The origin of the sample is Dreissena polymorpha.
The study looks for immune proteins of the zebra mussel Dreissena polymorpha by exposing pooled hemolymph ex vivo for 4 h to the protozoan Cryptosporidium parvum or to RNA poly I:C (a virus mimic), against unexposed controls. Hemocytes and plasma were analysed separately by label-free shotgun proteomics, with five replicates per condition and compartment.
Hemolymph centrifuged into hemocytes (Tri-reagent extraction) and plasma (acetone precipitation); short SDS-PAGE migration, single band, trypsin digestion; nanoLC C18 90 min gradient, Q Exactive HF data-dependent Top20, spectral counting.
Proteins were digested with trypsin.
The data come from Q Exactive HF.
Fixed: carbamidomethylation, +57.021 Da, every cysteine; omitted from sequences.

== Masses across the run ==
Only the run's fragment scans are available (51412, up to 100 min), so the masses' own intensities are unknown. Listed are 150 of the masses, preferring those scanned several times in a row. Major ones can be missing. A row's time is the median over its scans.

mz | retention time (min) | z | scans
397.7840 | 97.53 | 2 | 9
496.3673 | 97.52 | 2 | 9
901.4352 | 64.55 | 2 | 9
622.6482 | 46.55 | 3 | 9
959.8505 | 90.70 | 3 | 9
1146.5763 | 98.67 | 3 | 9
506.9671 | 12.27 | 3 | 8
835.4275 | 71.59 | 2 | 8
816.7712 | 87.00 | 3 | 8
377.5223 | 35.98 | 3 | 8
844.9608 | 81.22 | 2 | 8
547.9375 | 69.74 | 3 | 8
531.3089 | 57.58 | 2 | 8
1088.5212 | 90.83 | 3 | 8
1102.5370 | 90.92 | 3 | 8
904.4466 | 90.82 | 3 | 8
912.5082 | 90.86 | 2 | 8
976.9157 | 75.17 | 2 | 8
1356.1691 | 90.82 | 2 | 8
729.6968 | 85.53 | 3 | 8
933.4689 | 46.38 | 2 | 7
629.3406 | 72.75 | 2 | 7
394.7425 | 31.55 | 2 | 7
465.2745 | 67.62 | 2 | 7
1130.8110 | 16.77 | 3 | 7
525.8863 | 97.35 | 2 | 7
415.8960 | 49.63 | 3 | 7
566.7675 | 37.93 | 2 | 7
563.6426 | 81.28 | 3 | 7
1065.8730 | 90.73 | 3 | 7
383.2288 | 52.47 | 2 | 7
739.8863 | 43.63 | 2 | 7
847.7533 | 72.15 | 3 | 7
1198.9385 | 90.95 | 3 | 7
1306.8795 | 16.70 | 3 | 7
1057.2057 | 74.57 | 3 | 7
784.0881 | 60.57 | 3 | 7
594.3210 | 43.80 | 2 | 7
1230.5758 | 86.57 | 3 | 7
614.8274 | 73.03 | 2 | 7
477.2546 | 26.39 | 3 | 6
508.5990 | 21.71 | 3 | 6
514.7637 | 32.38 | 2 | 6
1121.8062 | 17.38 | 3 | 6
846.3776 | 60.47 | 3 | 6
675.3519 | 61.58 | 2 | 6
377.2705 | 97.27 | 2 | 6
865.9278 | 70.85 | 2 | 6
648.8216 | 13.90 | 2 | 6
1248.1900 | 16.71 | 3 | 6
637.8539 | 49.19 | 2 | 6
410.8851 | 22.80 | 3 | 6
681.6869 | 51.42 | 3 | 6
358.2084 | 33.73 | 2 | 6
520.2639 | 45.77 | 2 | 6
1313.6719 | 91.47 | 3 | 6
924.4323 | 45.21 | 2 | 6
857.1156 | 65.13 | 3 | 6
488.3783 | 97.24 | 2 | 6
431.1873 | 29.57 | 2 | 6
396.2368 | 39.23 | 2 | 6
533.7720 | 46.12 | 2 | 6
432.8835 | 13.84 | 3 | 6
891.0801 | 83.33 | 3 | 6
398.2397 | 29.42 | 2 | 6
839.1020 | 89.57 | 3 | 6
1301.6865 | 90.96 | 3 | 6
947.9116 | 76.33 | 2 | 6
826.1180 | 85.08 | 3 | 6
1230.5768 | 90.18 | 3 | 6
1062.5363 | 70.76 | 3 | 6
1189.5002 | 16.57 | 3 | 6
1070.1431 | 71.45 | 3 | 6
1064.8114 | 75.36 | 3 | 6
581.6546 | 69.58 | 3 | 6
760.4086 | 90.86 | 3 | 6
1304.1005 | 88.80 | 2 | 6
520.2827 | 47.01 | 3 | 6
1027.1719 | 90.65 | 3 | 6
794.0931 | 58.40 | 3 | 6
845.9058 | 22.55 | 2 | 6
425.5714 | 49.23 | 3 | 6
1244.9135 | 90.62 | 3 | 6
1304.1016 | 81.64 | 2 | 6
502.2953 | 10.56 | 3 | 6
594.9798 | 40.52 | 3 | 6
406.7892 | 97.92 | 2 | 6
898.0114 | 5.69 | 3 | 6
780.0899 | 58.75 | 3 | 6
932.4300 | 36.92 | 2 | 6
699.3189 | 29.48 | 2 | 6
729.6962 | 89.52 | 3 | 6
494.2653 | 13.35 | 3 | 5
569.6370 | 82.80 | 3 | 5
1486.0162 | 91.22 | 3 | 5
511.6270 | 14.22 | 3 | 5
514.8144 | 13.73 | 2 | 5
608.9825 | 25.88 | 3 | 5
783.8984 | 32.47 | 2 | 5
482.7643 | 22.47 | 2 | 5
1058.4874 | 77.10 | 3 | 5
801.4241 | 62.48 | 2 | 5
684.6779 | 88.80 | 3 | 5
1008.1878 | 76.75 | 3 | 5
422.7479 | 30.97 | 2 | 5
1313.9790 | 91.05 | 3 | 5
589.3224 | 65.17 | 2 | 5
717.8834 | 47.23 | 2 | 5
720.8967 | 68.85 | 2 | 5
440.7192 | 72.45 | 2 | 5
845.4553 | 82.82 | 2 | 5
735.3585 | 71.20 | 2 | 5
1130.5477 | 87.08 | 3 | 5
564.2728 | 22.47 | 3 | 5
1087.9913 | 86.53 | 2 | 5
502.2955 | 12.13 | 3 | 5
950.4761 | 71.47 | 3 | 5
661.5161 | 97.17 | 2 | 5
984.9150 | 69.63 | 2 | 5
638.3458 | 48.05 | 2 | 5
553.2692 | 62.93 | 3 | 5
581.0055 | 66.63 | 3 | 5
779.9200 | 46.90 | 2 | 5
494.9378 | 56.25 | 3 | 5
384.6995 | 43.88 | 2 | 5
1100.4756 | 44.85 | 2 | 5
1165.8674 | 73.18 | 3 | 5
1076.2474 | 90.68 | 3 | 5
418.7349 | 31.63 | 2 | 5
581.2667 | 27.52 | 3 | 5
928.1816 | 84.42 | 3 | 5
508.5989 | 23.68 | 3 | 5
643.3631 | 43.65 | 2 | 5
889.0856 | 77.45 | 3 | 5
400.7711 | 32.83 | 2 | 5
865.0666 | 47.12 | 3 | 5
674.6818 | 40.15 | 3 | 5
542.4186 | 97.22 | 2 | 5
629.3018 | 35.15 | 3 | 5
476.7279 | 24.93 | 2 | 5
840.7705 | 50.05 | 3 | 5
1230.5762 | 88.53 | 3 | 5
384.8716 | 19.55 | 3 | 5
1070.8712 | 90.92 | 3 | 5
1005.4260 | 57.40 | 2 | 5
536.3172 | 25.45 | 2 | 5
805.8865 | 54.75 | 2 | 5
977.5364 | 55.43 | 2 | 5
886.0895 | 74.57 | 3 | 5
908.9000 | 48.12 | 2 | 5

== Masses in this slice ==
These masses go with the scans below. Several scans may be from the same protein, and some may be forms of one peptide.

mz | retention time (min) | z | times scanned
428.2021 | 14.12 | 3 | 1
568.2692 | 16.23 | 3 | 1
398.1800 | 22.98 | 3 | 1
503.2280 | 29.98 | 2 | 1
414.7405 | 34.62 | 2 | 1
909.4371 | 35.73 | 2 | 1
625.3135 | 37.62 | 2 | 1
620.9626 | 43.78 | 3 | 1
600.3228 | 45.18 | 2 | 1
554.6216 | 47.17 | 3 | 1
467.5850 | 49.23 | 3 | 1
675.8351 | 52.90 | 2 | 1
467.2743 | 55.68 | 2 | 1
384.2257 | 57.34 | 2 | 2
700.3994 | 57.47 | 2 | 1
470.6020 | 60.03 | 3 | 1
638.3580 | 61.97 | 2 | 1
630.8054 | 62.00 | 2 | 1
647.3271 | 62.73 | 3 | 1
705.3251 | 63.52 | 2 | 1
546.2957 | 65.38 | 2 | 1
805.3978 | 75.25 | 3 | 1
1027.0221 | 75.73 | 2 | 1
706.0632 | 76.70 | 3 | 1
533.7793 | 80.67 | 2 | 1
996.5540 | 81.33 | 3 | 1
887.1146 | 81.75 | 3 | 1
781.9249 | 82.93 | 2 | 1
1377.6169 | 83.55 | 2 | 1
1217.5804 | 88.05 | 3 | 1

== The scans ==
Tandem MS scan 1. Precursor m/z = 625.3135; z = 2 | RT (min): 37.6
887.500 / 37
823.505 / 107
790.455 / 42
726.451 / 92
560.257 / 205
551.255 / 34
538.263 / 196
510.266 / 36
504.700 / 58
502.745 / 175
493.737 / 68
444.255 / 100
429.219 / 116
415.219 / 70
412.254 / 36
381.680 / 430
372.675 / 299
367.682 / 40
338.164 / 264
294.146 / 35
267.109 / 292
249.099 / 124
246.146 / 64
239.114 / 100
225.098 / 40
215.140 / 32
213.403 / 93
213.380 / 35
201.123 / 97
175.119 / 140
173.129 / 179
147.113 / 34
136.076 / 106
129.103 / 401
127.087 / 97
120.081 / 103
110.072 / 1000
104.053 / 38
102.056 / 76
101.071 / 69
Explained peaks: 246.146 y2; 267.109 b2; 538.263 b5; 338.164 b6^2; 381.680 b7^2; 502.745 b9^2; 249.099 b2-18; 372.675 b7-18^2; 429.219 b8-18^2; 493.737 b9-18^2; 551.255 b10-17^2; 239.114 a2; 510.266 a5; 173.129 int. SL-28; 201.123 int. SL; 225.098 int. HS; 102.056 imm. E; 110.072 imm. H
Candidates, best first:
  HETAVHSLENL | 0.98
From: Innexin (inx, A0A9D4KCZ9)

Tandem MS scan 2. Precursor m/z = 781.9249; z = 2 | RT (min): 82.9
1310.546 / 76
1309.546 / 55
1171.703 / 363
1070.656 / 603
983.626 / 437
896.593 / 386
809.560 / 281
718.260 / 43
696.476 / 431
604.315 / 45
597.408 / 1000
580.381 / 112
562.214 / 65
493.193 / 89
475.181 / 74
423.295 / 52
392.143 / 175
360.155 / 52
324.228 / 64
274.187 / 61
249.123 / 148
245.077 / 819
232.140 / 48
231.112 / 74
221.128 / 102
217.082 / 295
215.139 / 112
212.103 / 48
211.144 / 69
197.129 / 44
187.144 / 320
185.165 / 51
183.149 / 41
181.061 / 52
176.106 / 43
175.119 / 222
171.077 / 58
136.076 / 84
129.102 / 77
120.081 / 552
Explained peaks: 175.119 y1; 274.187 y2; 597.408 y5; 696.476 y6; 809.560 y7; 896.593 y8; 983.626 y9; 1070.656 y10; 1171.703 y11; 245.077 b2; 392.143 b3; 493.193 b4; 580.381 y5-17; 475.181 b4-18; 562.214 b5-18; 217.082 a2; 183.149 int. PL-28; 197.129 int. VP; 211.144 int. PL; 221.128 int. FT-28; 231.112 int. FT-18; 249.123 int. FT; 324.228 int. PLL; 423.295 int. LVPL; 120.081 imm. F
Candidates, best first:
  DEFTSSSLVPLLVR | 0.99
From: Innexin (inx, A0A9D4KCZ9)

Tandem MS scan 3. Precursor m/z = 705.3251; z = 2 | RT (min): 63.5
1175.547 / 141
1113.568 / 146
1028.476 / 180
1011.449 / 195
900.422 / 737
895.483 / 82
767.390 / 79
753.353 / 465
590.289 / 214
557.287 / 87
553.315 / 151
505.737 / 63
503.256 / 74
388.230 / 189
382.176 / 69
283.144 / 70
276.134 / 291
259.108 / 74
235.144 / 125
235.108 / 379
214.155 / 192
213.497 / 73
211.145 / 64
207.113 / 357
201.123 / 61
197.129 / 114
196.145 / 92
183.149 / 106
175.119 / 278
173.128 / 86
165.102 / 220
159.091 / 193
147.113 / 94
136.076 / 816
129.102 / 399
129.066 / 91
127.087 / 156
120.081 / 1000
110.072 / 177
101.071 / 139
Explained peaks: 175.119 y1; 388.230 y3; 503.256 y4; 590.289 y5; 753.353 y6; 900.422 y7; 1028.476 y8; 1175.547 y9; 235.108 b2; 382.176 b3; 1011.449 y8-17; 505.737 y8-18^2; 207.113 a2; 276.134 int. FQ; 101.071 imm. Q; 120.081 imm. F; 136.076 imm. Y
Candidates, best first:
  YAFQFYSDNVR | 0.99
From: UspA domain-containing protein (DPMN_016795, A0A9D4S5V4)

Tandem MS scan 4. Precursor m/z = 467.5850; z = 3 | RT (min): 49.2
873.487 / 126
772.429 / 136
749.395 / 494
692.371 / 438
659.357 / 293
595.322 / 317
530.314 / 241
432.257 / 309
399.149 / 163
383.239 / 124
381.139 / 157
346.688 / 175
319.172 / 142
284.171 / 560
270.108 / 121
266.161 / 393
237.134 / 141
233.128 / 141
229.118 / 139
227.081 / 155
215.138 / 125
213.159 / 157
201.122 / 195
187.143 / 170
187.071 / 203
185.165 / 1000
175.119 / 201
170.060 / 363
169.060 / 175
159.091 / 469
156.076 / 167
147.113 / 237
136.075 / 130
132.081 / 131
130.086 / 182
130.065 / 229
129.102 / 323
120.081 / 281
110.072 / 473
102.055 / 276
Explained peaks: 147.113 y1; 284.171 y2; 383.239 y3; 530.314 y4; 659.357 y5; 772.429 y6; 873.487 y7; 213.159 b2; 129.102 y1-18; 130.086 y1-17; 266.161 y2-18; 185.165 a2; 102.055 imm. E; 110.072 imm. H; 120.081 imm. F
Candidates, best first:
  LVEGETLEFVHK | 0.99
From: Splicing factor 3B subunit 3 (DPMN_172961, A0A9D4IF30)

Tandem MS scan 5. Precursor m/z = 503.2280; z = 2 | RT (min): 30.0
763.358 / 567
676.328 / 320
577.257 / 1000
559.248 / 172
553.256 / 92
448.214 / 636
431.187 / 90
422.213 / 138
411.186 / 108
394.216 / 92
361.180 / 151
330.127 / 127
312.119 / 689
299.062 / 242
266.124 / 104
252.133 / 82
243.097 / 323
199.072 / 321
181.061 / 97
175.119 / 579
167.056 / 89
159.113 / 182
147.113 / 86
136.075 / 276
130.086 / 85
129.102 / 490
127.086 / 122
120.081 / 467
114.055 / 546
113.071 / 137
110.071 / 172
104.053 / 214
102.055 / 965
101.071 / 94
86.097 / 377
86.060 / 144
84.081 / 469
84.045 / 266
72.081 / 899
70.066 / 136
Explained peaks: 175.119 y1; 361.180 y3; 448.214 y4; 577.257 y5; 676.328 y6; 763.358 y7; 114.055 b1; 243.097 b2; 330.127 b3; 431.187 y4-17; 559.248 y5-18; 312.119 b3-18; 411.186 b4-18; 86.060 a1; 72.081 imm. V; 84.045 imm. E-18; 102.055 imm. E
Candidates, best first:
  [+42.0106]-AESVESGER | 0.99
From: UspA domain-containing protein (DPMN_016795, A0A9D4S5V4)

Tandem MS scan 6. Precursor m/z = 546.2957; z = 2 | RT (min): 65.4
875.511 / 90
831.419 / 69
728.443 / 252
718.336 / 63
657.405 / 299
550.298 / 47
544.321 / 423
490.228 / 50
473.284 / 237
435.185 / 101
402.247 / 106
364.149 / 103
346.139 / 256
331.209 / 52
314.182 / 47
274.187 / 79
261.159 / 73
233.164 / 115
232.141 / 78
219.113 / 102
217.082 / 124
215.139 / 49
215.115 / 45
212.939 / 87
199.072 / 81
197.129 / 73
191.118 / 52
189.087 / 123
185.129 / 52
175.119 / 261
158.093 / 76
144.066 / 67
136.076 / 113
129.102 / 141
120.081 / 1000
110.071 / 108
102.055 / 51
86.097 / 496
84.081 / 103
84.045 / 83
Explained peaks: 175.119 y1; 232.141 y2; 331.209 y3; 402.247 y4; 473.284 y5; 544.321 y6; 657.405 y7; 728.443 y8; 875.511 y9; 217.082 b2; 364.149 b3; 435.185 b4; 158.093 y1-17; 215.115 y2-17; 314.182 y3-17; 199.072 b2-18; 346.139 b3-18; 189.087 a2; 185.129 int. AL; 191.118 int. FA-28; 219.113 int. FA; 86.097 imm. L/I; 120.081 imm. F
Candidates, best first:
  DTFALAAAVGR | 0.99
From: Cytosol aminopeptidase domain-containing protein (DPMN_170265, A0A9D4DXI0)

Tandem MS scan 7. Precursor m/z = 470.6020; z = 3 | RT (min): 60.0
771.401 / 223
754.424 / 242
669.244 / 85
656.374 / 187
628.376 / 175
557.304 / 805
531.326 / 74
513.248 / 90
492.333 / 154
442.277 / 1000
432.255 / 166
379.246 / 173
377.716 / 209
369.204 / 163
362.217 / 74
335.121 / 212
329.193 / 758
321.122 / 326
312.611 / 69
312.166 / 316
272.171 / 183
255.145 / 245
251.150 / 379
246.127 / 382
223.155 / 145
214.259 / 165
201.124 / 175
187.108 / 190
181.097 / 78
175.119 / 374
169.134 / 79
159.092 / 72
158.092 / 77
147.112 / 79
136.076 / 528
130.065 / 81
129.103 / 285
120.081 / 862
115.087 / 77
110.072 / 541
Explained peaks: 175.119 y1; 272.171 y2; 329.193 y3; 442.277 y4; 557.304 y5; 656.374 y6; 771.401 y7; 379.246 b3; 492.333 b4; 754.424 b6; 377.716 b6^2; 158.092 y1-17; 255.145 y2-17; 312.166 y3-17; 362.217 b3-17; 369.204 b6-17^2; 223.155 int. LH-28; 251.150 int. LH; 513.248 int. HLFD; 110.072 imm. H; 120.081 imm. F
Candidates, best first:
  KLHLFDVDLGPR | 0.99
From: omega-amidase (DPMN_085894, A0A9D3YHU6)

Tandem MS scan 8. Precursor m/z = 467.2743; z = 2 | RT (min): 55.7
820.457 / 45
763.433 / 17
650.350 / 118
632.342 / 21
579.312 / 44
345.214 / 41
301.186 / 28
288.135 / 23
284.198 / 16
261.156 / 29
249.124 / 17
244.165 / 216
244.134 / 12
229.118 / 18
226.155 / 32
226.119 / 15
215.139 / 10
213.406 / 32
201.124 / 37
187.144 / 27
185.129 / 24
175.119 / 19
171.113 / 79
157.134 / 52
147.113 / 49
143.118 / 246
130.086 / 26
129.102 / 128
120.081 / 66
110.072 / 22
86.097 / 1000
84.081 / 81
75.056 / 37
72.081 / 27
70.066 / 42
Explained peaks: 147.113 y1; 244.165 y2; 345.214 y3; 579.312 y5; 650.350 y6; 763.433 y7; 820.457 y8; 171.113 b2; 284.198 b3; 129.102 y1-18; 130.086 y1-17; 226.155 y2-18; 632.342 y6-18; 143.118 a2; 157.134 int. IA-28; 185.129 int. IA; 249.124 int. FT; 70.066 imm. P; 84.081 imm. K-17; 86.097 imm. L/I; 120.081 imm. F
Candidates, best first:
  LGIASFTPK | 0.99
From: Filamin-A (DPMN_032751, A0A9D4RKE0)

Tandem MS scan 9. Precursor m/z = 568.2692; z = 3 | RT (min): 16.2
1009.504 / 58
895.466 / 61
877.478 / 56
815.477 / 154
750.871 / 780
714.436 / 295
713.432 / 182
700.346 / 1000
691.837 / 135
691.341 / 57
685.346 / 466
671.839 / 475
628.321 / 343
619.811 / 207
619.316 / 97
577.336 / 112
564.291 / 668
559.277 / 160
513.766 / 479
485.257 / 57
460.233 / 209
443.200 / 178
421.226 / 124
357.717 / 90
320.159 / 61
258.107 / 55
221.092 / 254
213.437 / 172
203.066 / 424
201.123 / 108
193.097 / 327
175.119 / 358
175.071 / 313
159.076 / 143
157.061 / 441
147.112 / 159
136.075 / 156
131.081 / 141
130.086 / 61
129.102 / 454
Explained peaks: 175.119 y1; 460.233 y4; 685.346 y6; 421.226 y7^2; 485.257 y8^2; 513.766 y9^2; 564.291 y10^2; 628.321 y11^2; 671.839 y12^2; 700.346 y13^2; 750.871 y14^2; 203.066 b2; 1009.504 y9-17; 619.316 y11-18^2; 619.811 y11-17^2; 691.341 y13-18^2; 691.837 y13-17^2; 175.071 a2; 131.081 int. TG-28; 159.076 int. TG
Candidates, best first:
  SDTGSQTGQRPQPGMR | 0.99
From: small monomeric GTPase (DPMN_187821, A0A9D4DSA8)

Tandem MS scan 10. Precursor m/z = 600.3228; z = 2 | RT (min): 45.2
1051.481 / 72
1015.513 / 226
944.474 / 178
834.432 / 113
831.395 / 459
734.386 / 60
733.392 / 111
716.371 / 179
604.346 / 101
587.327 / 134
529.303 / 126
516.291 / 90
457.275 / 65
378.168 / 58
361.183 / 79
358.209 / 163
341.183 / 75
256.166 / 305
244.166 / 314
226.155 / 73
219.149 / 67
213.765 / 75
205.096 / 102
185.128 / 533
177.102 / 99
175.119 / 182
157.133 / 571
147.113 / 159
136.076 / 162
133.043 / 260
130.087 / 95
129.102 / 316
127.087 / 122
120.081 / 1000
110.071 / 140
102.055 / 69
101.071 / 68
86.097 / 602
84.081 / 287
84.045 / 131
Explained peaks: 175.119 y1; 516.291 y5; 587.327 y6; 716.371 y7; 831.395 y8; 944.474 y9; 1015.513 y10; 185.128 b2; 256.166 b3; 157.133 a2; 84.045 imm. E-18; 86.097 imm. L/I; 102.055 imm. E
Candidates, best first:
  ALAIDEAANGVR | 0.99
From: 17-beta-hydroxysteroid dehydrogenase 14 (DPMN_013765, A0A9D4N883)
Probably mixed in: FGCTEFVNPK (2+), giving 147.113 y1; 205.096 b2; 244.166 y2; 358.209 y3; 457.275 y4; 604.346 y5; 733.392 y6; 834.432 y7; 1051.481 y9

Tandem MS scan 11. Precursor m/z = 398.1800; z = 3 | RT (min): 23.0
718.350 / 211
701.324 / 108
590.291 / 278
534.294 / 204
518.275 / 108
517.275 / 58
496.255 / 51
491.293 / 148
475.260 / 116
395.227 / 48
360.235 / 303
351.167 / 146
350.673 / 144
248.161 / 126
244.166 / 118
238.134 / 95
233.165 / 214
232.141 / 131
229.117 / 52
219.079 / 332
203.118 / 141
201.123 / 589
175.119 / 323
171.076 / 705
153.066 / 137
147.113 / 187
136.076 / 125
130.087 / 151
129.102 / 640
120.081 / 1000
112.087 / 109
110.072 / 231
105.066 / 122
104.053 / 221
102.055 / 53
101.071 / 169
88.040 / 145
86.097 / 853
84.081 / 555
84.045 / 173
Explained peaks: 175.119 y1; 232.141 y2; 360.235 y3; 475.260 y4; 238.134 y4^2; 590.291 y5; 718.350 y6; 701.324 y6-17; 350.673 y6-18^2; 351.167 y6-17^2; 88.040 a1; 219.079 a2; 84.045 imm. Q-17; 84.081 imm. K-17; 86.097 imm. L/I; 101.071 imm. Q; 104.053 imm. M; 112.087 imm. R-17
Candidates, best first:
  DMDLQDDKGR | 0.99
From: Heat shock 70 kDa protein (DPMN_116257, A0A9D4KMT0)

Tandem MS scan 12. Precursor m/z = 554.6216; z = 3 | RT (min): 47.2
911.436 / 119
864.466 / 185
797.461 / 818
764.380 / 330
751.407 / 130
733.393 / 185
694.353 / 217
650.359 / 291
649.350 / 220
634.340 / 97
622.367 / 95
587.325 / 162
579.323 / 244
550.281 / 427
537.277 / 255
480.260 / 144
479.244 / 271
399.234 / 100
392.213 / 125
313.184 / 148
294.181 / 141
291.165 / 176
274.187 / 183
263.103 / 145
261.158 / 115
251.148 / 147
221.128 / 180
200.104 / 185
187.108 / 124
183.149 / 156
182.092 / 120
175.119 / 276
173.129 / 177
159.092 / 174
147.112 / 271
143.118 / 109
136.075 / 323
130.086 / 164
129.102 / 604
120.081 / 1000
Explained peaks: 147.112 y1; 291.165 y3; 392.213 y4; 479.244 y5; 550.281 y6; 649.350 y7; 764.380 y8; 911.436 y9; 251.148 b2; 480.260 b5; 537.277 b6; 650.359 b7; 751.407 b8; 129.102 y1-18; 130.086 y1-17; 733.393 b8-18; 622.367 a7; 263.103 int. FD; 120.081 imm. F
Candidates, best first:
  IHGTAGLTFDVASTGSK | 0.99
From: Heat shock 70 kDa protein (DPMN_116257, A0A9D4KMT0)

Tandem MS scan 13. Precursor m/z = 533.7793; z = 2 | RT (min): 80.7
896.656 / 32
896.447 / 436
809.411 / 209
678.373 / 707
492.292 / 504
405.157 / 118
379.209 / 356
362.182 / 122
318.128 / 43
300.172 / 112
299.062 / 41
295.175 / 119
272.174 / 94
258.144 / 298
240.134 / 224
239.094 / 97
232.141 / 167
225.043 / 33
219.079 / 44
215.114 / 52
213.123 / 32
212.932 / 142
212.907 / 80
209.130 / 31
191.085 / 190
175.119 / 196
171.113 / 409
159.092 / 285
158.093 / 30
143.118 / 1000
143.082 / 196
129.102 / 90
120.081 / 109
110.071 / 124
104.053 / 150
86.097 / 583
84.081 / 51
Explained peaks: 175.119 y1; 232.141 y2; 379.209 y3; 492.292 y4; 678.373 y5; 809.411 y6; 896.447 y7; 171.113 b2; 258.144 b3; 158.093 y1-17; 215.114 y2-17; 362.182 y3-17; 240.134 b3-18; 143.118 a2; 191.085 int. SM-28; 219.079 int. SM; 272.174 int. WL-28; 300.172 int. WL; 318.128 int. MW; 405.157 int. SMW; 86.097 imm. L/I; 104.053 imm. M; 120.081 imm. F; 159.092 imm. W
Candidates, best first:
  GLSMWLFGR | 0.99
From: Innexin (inx, A0A9D4KCZ9)

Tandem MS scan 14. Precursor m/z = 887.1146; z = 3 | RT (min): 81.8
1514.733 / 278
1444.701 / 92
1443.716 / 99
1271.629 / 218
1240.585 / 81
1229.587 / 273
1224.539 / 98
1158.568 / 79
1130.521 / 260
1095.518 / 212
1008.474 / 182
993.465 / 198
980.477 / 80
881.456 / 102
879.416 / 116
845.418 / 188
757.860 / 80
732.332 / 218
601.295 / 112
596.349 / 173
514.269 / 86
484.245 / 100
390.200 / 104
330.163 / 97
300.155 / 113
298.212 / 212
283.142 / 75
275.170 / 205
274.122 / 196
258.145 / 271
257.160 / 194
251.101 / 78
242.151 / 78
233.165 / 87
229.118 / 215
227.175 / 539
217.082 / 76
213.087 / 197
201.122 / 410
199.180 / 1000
Explained peaks: 275.170 y2; 390.200 y3; 879.416 y8; 993.465 y9; 1130.521 y10; 1229.587 y11; 1443.716 y13; 1514.733 y14; 757.860 y14^2; 227.175 b2; 298.212 b3; 257.160 y2-18; 258.145 y2-17; 199.180 a2; 881.456 p-17^3; 201.122 int. TV; 217.082 int. SE; 330.163 int. SEL
Candidates, best first:
  LIAANSSELFVADVVHNMTGTVDQK | 0.90
From: Innexin (inx, A0A9D4KCZ9)

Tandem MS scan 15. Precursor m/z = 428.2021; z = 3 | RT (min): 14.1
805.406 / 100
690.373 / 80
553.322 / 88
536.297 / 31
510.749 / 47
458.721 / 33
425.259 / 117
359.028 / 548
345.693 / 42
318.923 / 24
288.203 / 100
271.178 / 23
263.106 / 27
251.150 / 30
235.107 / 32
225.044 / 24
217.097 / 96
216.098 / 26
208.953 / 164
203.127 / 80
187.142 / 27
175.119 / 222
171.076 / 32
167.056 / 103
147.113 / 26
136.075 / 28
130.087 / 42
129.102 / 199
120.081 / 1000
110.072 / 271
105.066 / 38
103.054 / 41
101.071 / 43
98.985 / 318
Explained peaks: 175.119 y1; 288.203 y2; 425.259 y3; 553.322 y4; 690.373 y5; 345.693 y5^2; 805.406 y6; 510.749 y8^2; 263.106 b2; 271.178 y2-17; 536.297 y4-17; 458.721 y7-17^2; 235.107 a2; 216.098 int. SQ; 251.150 int. HL; 101.071 imm. Q; 110.072 imm. H; 120.081 imm. F
Candidates, best first:
  FDSQDHQHLR | 0.99
From: Galactose-1-phosphate uridylyltransferase (DPMN_111030, A0A9D4QNF8)

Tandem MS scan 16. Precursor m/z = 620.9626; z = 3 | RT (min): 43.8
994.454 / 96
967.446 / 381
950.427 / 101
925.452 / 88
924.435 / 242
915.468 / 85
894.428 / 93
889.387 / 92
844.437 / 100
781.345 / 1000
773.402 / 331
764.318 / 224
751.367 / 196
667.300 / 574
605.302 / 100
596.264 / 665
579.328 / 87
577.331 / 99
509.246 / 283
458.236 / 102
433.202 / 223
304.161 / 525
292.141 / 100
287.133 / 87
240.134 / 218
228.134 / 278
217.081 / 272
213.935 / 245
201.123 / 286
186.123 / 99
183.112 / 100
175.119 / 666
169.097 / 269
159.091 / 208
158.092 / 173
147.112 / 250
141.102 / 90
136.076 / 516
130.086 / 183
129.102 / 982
Explained peaks: 175.119 y1; 304.161 y2; 433.202 y3; 596.264 y4; 667.300 y5; 781.345 y6; 894.428 y7; 509.246 b4; 751.367 b6; 967.446 b8; 158.092 y1-17; 287.133 y2-17; 764.318 y6-17; 292.141 b2-17; 605.302 b5-17; 950.427 b8-17; 217.081 int. TD; 228.134 int. IN; 136.076 imm. Y
Candidates, best first:
  [+43.0058]-KHEAIETDINAYEER | 0.65
  K[+43.0058]HEAIETDINAYEER | 0.20
From: Uncharacterized protein (DPMN_099624, A0A9D4R7U4)

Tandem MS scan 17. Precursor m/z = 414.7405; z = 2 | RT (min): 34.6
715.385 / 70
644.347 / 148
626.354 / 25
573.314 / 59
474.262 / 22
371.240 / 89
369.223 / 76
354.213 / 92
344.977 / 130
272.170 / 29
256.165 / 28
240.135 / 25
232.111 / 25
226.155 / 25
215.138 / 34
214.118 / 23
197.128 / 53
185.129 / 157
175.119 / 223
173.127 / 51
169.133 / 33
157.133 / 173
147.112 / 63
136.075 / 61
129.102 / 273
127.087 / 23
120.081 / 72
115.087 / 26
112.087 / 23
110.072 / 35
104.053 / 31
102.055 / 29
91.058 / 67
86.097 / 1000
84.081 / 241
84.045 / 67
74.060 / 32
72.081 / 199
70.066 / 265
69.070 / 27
Explained peaks: 175.119 y1; 371.240 y3; 573.314 y5; 644.347 y6; 715.385 y7; 185.129 b2; 256.165 b3; 354.213 y3-17; 157.133 a2; 169.133 int. PV-28; 197.128 int. PV; 214.118 int. AAA; 70.066 imm. P; 72.081 imm. V; 86.097 imm. L/I; 104.053 imm. M; 112.087 imm. R-17
Candidates, best first:
  IAAAMPVR | 0.95
From: SKI-interacting protein SKIP SNW domain-containing protein (DPMN_096645, A0A9D4L9K2)

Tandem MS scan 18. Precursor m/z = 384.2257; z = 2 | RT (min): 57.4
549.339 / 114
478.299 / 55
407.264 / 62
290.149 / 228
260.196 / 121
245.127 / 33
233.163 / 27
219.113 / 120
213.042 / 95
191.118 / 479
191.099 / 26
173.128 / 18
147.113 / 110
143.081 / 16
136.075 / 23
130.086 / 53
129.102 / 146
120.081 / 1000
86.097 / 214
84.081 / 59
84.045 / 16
Explained peaks: 147.113 y1; 260.196 y2; 478.299 y4; 549.339 y5; 219.113 b2; 290.149 b3; 129.102 y1-18; 130.086 y1-17; 191.118 a2; 143.081 int. AA; 84.081 imm. K-17; 86.097 imm. L/I; 120.081 imm. F
Candidates, best first:
  FAAFALK | 0.98
From: SAP domain-containing protein (DPMN_086613, A0A9D4KQR4)

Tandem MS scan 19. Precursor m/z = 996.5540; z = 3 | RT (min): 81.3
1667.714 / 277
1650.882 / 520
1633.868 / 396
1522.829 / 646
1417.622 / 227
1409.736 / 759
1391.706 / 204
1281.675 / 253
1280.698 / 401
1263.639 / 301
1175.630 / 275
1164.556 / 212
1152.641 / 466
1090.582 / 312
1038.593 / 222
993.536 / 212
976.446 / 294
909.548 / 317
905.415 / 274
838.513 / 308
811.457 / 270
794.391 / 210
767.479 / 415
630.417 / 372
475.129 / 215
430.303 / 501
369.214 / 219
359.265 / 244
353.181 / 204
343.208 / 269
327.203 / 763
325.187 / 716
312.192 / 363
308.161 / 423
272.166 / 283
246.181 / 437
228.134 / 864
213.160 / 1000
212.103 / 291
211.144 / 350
Explained peaks: 246.181 y2; 359.265 y3; 430.303 y4; 630.417 y6; 767.479 y7; 838.513 y8; 1038.593 y10; 1152.641 y11; 1280.698 y12; 1409.736 y13; 1522.829 y14; 1650.882 y15; 1090.582 y20^2; 1175.630 y22^2; 213.160 b2; 327.203 b3; 909.548 b9; 1633.868 y15-17; 211.144 int. PI; 212.103 int. NP; 228.134 int. IN; 312.192 int. PIT; 325.187 int. INP; 369.214 int. PITG
Candidates, best first:
  VINPITGLTLDTVQLEQNEAAHSIAIVK | 0.99
From: Splicing factor 3B subunit 3 (DPMN_172961, A0A9D4IF30)

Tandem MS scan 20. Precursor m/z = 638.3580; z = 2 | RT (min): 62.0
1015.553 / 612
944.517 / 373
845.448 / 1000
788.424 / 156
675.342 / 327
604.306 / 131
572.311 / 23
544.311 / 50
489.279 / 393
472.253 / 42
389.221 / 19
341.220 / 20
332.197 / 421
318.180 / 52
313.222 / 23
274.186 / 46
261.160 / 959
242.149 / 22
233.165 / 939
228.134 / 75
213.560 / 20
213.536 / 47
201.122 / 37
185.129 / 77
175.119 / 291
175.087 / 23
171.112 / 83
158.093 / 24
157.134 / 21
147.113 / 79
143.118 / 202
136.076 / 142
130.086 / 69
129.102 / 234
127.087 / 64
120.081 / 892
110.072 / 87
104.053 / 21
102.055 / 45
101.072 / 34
Explained peaks: 175.119 y1; 274.186 y2; 489.279 y4; 604.306 y5; 675.342 y6; 788.424 y7; 845.448 y8; 944.517 y9; 1015.553 y10; 261.160 b2; 332.197 b3; 158.093 y1-17; 472.253 y4-17; 233.165 a2; 143.118 int. AV-28; 157.134 int. LA-28; 171.112 int. AV; 185.129 int. LA; 201.122 int. TV; 228.134 int. AVG; 242.149 int. GLA; 341.220 int. LAVG; 120.081 imm. F
Candidates, best first:
  FLAVGLADNTVR | 0.99
From: Splicing factor 3B subunit 3 (DPMN_172961, A0A9D4IF30)

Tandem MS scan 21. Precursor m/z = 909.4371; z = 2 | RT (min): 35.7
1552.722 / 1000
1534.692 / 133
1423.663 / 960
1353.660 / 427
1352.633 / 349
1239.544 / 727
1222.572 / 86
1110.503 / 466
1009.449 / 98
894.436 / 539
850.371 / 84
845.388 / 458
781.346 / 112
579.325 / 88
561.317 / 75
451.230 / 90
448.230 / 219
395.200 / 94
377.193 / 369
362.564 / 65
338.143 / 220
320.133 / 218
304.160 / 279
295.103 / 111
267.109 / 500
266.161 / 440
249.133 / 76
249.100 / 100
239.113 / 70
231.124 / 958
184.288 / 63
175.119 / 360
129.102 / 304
Explained peaks: 175.119 y1; 304.160 y2; 781.346 y6; 894.436 y7; 1009.449 y8; 1110.503 y9; 1239.544 y10; 1352.633 y11; 1423.663 y12; 1552.722 y13; 845.388 y14^2; 266.161 b2; 395.200 b3; 579.325 b5; 1534.692 y13-18; 249.133 b2-17; 377.193 b3-18; 448.230 b4-18; 561.317 b5-18; 239.113 int. HE-28; 249.100 int. HE-18; 267.109 int. HE; 320.133 int. HEA-18; 338.143 int. HEA; 451.230 int. HEAI
Candidates, best first:
  KHEAIETDINAYEER | 0.99
From: Uncharacterized protein (DPMN_099624, A0A9D4R7U4)

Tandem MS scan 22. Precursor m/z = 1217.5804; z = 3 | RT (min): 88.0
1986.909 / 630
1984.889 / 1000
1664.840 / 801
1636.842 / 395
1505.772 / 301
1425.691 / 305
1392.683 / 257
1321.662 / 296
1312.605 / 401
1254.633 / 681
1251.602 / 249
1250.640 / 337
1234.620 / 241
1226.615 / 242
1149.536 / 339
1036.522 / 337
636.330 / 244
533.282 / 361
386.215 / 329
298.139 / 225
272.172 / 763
Explained peaks: 272.172 y2; 386.215 y3; 533.282 y4; 1149.536 y9; 1312.605 y10; 1425.691 y11; 1984.889 y16; 1254.633 b11; 1664.840 b15; 1636.842 a15; 298.139 int. PEA
Candidates, best first:
  DNRVFLFGGTFPEAIPDSEMLYNTCQIFNPR isolated at M+2 | 0.90
From: omega-amidase (DPMN_085894, A0A9D3YHU6)

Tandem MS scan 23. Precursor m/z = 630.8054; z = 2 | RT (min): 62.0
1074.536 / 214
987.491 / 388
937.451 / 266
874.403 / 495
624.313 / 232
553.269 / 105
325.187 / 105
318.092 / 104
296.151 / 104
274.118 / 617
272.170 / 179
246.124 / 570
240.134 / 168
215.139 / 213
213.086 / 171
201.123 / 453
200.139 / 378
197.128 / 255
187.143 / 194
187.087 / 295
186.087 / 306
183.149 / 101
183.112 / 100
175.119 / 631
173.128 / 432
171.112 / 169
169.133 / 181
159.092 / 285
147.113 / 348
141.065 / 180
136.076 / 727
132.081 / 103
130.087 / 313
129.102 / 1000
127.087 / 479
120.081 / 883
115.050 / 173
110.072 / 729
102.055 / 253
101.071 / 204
Explained peaks: 175.119 y1; 553.269 y4; 624.313 y5; 874.403 y7; 987.491 y8; 274.118 b2; 246.124 a2; 101.071 imm. Q; 136.076 imm. Y; 159.092 imm. W
Candidates, best first:
  SWLSYAYQSR | 0.99
From: Splicing factor 3B subunit 3 (DPMN_172961, A0A9D4IF30)

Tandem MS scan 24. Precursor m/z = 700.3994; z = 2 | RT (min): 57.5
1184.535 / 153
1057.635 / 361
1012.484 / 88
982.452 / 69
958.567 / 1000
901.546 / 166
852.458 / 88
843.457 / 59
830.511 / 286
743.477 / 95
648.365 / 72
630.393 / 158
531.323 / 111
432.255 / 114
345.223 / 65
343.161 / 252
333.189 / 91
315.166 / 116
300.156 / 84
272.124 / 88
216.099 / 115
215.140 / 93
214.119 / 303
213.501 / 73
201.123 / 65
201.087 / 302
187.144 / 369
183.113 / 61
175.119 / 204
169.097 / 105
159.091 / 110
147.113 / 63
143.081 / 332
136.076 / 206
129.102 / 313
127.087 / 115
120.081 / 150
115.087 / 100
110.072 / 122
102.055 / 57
Explained peaks: 175.119 y1; 333.189 y3; 432.255 y4; 531.323 y5; 630.393 y6; 743.477 y7; 830.511 y8; 901.546 y9; 958.567 y10; 1057.635 y11; 143.081 b2; 214.119 b3; 343.161 b4; 115.087 a2; 315.166 a4; 183.113 int. SL-18; 201.087 int. AE; 201.123 int. SL; 216.099 int. GAS; 272.124 int. AAE; 300.156 int. AEV; 102.055 imm. E
Candidates, best first:
  AAAEVGASLVVVGTR | 0.99
From: UspA domain-containing protein (DPMN_016795, A0A9D4S5V4)

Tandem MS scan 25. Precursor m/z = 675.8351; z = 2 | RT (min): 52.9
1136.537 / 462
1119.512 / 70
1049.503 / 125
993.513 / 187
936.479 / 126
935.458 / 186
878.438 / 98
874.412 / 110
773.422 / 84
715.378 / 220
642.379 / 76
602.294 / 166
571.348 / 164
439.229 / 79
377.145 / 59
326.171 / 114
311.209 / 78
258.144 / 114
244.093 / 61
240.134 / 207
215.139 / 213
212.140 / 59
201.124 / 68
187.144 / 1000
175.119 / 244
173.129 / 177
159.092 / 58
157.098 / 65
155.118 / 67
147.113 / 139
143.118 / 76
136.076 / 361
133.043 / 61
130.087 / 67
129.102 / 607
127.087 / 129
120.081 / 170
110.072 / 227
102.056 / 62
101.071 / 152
Explained peaks: 175.119 y1; 439.229 y3; 602.294 y4; 715.378 y5; 878.438 y6; 935.458 y7; 1049.503 y8; 1136.537 y9; 215.139 b2; 1119.512 y9-17; 187.144 a2; 173.129 int. LS-28; 201.124 int. LS; 136.076 imm. Y
Candidates, best first:
  TLSNGYLYTYR | 0.99
From: Splicing factor 3B subunit 3 (DPMN_172961, A0A9D4IF30)

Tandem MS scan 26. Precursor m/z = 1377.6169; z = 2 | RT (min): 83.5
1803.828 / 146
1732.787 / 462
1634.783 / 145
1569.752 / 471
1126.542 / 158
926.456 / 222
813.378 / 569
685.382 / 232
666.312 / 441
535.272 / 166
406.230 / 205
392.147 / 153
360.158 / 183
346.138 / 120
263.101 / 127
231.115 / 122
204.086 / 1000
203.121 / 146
Explained peaks: 406.230 y4; 535.272 y5; 666.312 y6; 813.378 y7; 926.456 y8; 1569.752 y14; 1732.787 y15; 1803.828 y16; 231.115 b2; 360.158 b3; 203.121 a2; 263.101 int. FD; 392.147 int. EFD
Candidates, best first:
  MVEFDEAQAYAEENSLLFMETSAK isolated at M+1 | 0.80
  MVEFDEAQ[+0.9840]AYAEENSLLFMETSAK | 0.10
From: small monomeric GTPase (DPMN_187821, A0A9D4DSA8)

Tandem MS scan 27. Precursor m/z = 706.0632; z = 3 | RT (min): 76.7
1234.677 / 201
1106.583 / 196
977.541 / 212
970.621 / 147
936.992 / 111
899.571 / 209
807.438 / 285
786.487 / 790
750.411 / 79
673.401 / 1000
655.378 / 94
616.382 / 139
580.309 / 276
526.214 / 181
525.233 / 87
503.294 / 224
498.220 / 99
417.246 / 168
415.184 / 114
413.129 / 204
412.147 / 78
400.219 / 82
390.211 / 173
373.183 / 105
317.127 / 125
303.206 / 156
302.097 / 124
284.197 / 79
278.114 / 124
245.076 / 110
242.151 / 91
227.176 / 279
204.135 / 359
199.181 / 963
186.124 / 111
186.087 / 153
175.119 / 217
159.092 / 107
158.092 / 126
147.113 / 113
Explained peaks: 147.113 y1; 204.135 y2; 303.206 y3; 417.246 y4; 580.309 y5; 750.411 y7; 807.438 y8; 977.541 y10; 1106.583 y11; 1234.677 y12; 227.176 b2; 655.378 b12^2; 186.124 y2-18; 400.219 y4-17; 936.992 y18-17^2; 199.181 a2; 158.092 int. QG-28; 186.087 int. QG; 242.151 int. IQ; 245.076 int. ED; 278.114 int. YN; 302.097 int. GED; 415.184 int. GEDL
Candidates, best first:
  IIQGEDLLKEGLGGIYNVGK | 0.99
From: Cytosol aminopeptidase domain-containing protein (DPMN_170265, A0A9D4DXI0)

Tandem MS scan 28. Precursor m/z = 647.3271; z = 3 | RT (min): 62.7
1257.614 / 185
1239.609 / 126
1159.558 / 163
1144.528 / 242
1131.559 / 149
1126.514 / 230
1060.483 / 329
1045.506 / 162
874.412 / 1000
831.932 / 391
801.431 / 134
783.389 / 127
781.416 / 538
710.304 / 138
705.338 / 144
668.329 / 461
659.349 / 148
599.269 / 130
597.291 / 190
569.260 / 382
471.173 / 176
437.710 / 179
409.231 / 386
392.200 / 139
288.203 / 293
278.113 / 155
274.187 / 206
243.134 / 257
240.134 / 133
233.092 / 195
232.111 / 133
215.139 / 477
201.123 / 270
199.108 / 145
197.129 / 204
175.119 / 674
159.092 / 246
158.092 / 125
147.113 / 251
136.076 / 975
Explained peaks: 175.119 y1; 409.231 y3; 569.260 y4; 668.329 y5; 781.416 y6; 831.932 y13^2; 278.113 b2; 874.412 b7; 437.710 b7^2; 1060.483 b8; 1159.558 b9; 158.092 y1-17; 392.200 y3-17; 1131.559 a9; 136.076 imm. Y; 159.092 imm. W
Candidates, best first:
  YNPLRDDWVLVCPHR | 0.99
From: Galactose-1-phosphate uridylyltransferase (DPMN_111030, A0A9D4QNF8)

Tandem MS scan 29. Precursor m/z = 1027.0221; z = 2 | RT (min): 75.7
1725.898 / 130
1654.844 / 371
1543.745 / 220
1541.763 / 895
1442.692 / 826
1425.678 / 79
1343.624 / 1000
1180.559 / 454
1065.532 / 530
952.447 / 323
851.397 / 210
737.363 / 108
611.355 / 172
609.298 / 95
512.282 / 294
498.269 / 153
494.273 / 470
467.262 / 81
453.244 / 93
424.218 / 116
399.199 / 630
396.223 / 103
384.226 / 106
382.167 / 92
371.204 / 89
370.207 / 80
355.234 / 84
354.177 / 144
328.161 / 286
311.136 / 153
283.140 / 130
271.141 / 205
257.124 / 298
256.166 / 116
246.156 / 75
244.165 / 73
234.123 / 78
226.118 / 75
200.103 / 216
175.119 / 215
Explained peaks: 175.119 y1; 246.156 y2; 494.273 y4; 609.298 y5; 737.363 y6; 851.397 y7; 952.447 y8; 1065.532 y9; 1180.559 y10; 1343.624 y11; 1442.692 y12; 1541.763 y13; 1654.844 y14; 257.124 b3; 328.161 b4; 399.199 b5; 512.282 b6; 611.355 b7; 311.136 b4-17; 371.204 a5; 200.103 int. AQ; 256.166 int. AAI; 271.141 int. AQA; 355.234 int. AAIV; 384.226 int. QAAI
Candidates, best first:
  GAQAAIVVYDITNQDTFAR | 0.99
From: small monomeric GTPase (DPMN_187821, A0A9D4DSA8)

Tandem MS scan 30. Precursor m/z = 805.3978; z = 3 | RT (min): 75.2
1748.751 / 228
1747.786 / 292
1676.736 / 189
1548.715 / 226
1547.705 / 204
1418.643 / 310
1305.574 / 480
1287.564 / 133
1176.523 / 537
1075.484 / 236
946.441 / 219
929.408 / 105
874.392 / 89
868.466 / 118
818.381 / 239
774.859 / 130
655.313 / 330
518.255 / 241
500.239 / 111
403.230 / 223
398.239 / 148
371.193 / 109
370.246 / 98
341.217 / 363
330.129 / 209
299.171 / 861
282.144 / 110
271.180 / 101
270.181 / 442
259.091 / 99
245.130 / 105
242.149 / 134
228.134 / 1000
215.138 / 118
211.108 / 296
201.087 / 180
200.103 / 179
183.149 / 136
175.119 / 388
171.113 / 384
Explained peaks: 175.119 y1; 403.230 y3; 518.255 y4; 655.313 y5; 818.381 y6; 946.441 y7; 1075.484 y8; 1176.523 y9; 1305.574 y10; 1418.643 y11; 1547.705 y12; 1676.736 y13; 1747.786 y14; 874.392 y14^2; 228.134 b2; 299.171 b3; 398.239 b4; 500.239 y4-18; 929.408 y7-17; 1287.564 y10-18; 211.108 b2-17; 282.144 b3-17; 271.180 a3; 370.246 a4; 171.113 int. AV; 200.103 int. QA; 201.087 int. AE; 242.149 int. AVA; 259.091 int. EE; 270.181 int. AVV; 330.129 int. AEE; 341.217 int. AVVA; 371.193 int. AVAE; 1548.715 y12 13C
Candidates, best first:
  VQAVVAVAEELETEQYHDIDR | 0.99
From: Uncharacterized protein (DPMN_099624, A0A9D4R7U4)

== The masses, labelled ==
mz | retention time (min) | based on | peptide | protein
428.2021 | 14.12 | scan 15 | FDSQDHQHLR | Galactose-1-phosphate uridylyltransferase (A0A9D4QNF8)
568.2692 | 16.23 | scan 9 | SDTGSQTGQRPQPGMR | small monomeric GTPase (A0A9D4DSA8)
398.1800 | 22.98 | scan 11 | DMDLQDDKGR | Heat shock 70 kDa protein (A0A9D4KMT0)
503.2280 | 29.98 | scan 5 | [+42.0106]-AESVESGER | UspA domain-containing protein (A0A9D4S5V4)
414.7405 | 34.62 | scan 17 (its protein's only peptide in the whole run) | IAAAMPVR | SKI-interacting protein SKIP SNW domain-containing protein (A0A9D4L9K2) (rests on one peptide)
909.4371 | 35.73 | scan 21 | KHEAIETDINAYEER | Uncharacterized protein (A0A9D4R7U4)
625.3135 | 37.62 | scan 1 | HETAVHSLENL | inx
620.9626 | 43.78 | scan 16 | [+43.0058]-KHEAIETDINAYEER (site uncertain) | Uncharacterized protein (A0A9D4R7U4)
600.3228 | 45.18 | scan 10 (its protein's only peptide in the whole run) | ALAIDEAANGVR | 17-beta-hydroxysteroid dehydrogenase 14 (A0A9D4N883) (rests on one peptide)
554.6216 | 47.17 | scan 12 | IHGTAGLTFDVASTGSK | Heat shock 70 kDa protein (A0A9D4KMT0)
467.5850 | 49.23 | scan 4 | LVEGETLEFVHK | Splicing factor 3B subunit 3 (A0A9D4IF30)
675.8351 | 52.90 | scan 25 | TLSNGYLYTYR | Splicing factor 3B subunit 3 (A0A9D4IF30)
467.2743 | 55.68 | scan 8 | LGIASFTPK | Filamin-A (A0A9D4RKE0)
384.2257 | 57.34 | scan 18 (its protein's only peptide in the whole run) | FAAFALK | SAP domain-containing protein (A0A9D4KQR4) (rests on one peptide)
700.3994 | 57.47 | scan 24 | AAAEVGASLVVVGTR | UspA domain-containing protein (A0A9D4S5V4)
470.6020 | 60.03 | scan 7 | KLHLFDVDLGPR | omega-amidase (A0A9D3YHU6)
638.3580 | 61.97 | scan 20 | FLAVGLADNTVR | Splicing factor 3B subunit 3 (A0A9D4IF30)
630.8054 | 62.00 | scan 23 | SWLSYAYQSR | Splicing factor 3B subunit 3 (A0A9D4IF30)
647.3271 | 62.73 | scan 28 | YNPLRDDWVLVCPHR | Galactose-1-phosphate uridylyltransferase (A0A9D4QNF8)
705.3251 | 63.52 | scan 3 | YAFQFYSDNVR | UspA domain-containing protein (A0A9D4S5V4)
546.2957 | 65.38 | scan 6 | DTFALAAAVGR | Cytosol aminopeptidase domain-containing protein (A0A9D4DXI0)
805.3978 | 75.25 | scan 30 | VQAVVAVAEELETEQYHDIDR | Uncharacterized protein (A0A9D4R7U4)
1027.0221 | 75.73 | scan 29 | GAQAAIVVYDITNQDTFAR | small monomeric GTPase (A0A9D4DSA8)
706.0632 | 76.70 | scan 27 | IIQGEDLLKEGLGGIYNVGK | Cytosol aminopeptidase domain-containing protein (A0A9D4DXI0)
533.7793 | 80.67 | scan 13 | GLSMWLFGR | inx
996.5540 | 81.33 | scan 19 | VINPITGLTLDTVQLEQNEAAHSIAIVK | Splicing factor 3B subunit 3 (A0A9D4IF30)
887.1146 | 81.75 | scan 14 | LIAANSSELFVADVVHNMTGTVDQK | inx
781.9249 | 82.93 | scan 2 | DEFTSSSLVPLLVR | inx
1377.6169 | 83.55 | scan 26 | MVEFDEAQAYAEENSLLFMETSAK isolated at M+1 (uncertain) | small monomeric GTPase (A0A9D4DSA8)
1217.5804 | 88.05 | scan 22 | DNRVFLFGGTFPEAIPDSEMLYNTCQIFNPR isolated at M+2 | omega-amidase (A0A9D3YHU6)

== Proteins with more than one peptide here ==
- Scans 1, 2, 13 and 14: 4 peptides of Innexin (inx, A0A9D4KCZ9). These scans cover residues 7-15, 83-96 and 356-391 of its 391 residues.
- Scans 3, 5 and 24: 3 peptides of UspA domain-containing protein (DPMN_016795, A0A9D4S5V4). These scans cover residues 2-10, 24-34 and 115-129 of its 165 residues.
- Scans 4, 19, 20, 23 and 25: 5 peptides of Splicing factor 3B subunit 3 (DPMN_172961, A0A9D4IF30). These scans cover residues 604-615, 719-728, 868-895 and 919-941 of its 1216 residues.
- Scans 6 and 27: 2 peptides of Cytosol aminopeptidase domain-containing protein (DPMN_170265, A0A9D4DXI0). These scans cover residues 117-127 and 210-229 of its 503 residues.
- Scans 7 and 22: 2 peptides of omega-amidase (DPMN_085894, A0A9D3YHU6). These scans cover residues 76-106 and 115-126 of its 282 residues.
- Scans 9, 26 and 29: 3 peptides of small monomeric GTPase (DPMN_187821, A0A9D4DSA8). These scans cover residues 93-111, 143-166 and 185-200 of its 214 residues.
- Scans 11 and 12: 2 peptides of Heat shock 70 kDa protein (DPMN_116257, A0A9D4KMT0). These scans cover residues 115-124 and 212-228 of its 584 residues.
- Scans 15 and 28: 2 peptides of Galactose-1-phosphate uridylyltransferase (DPMN_111030, A0A9D4QNF8). These scans cover residues 18-42 of its 373 residues.
- Scans 16, 21 and 30: 2 peptides of Uncharacterized protein (DPMN_099624, A0A9D4R7U4). These scans cover residues 31-66 of its 70 residues.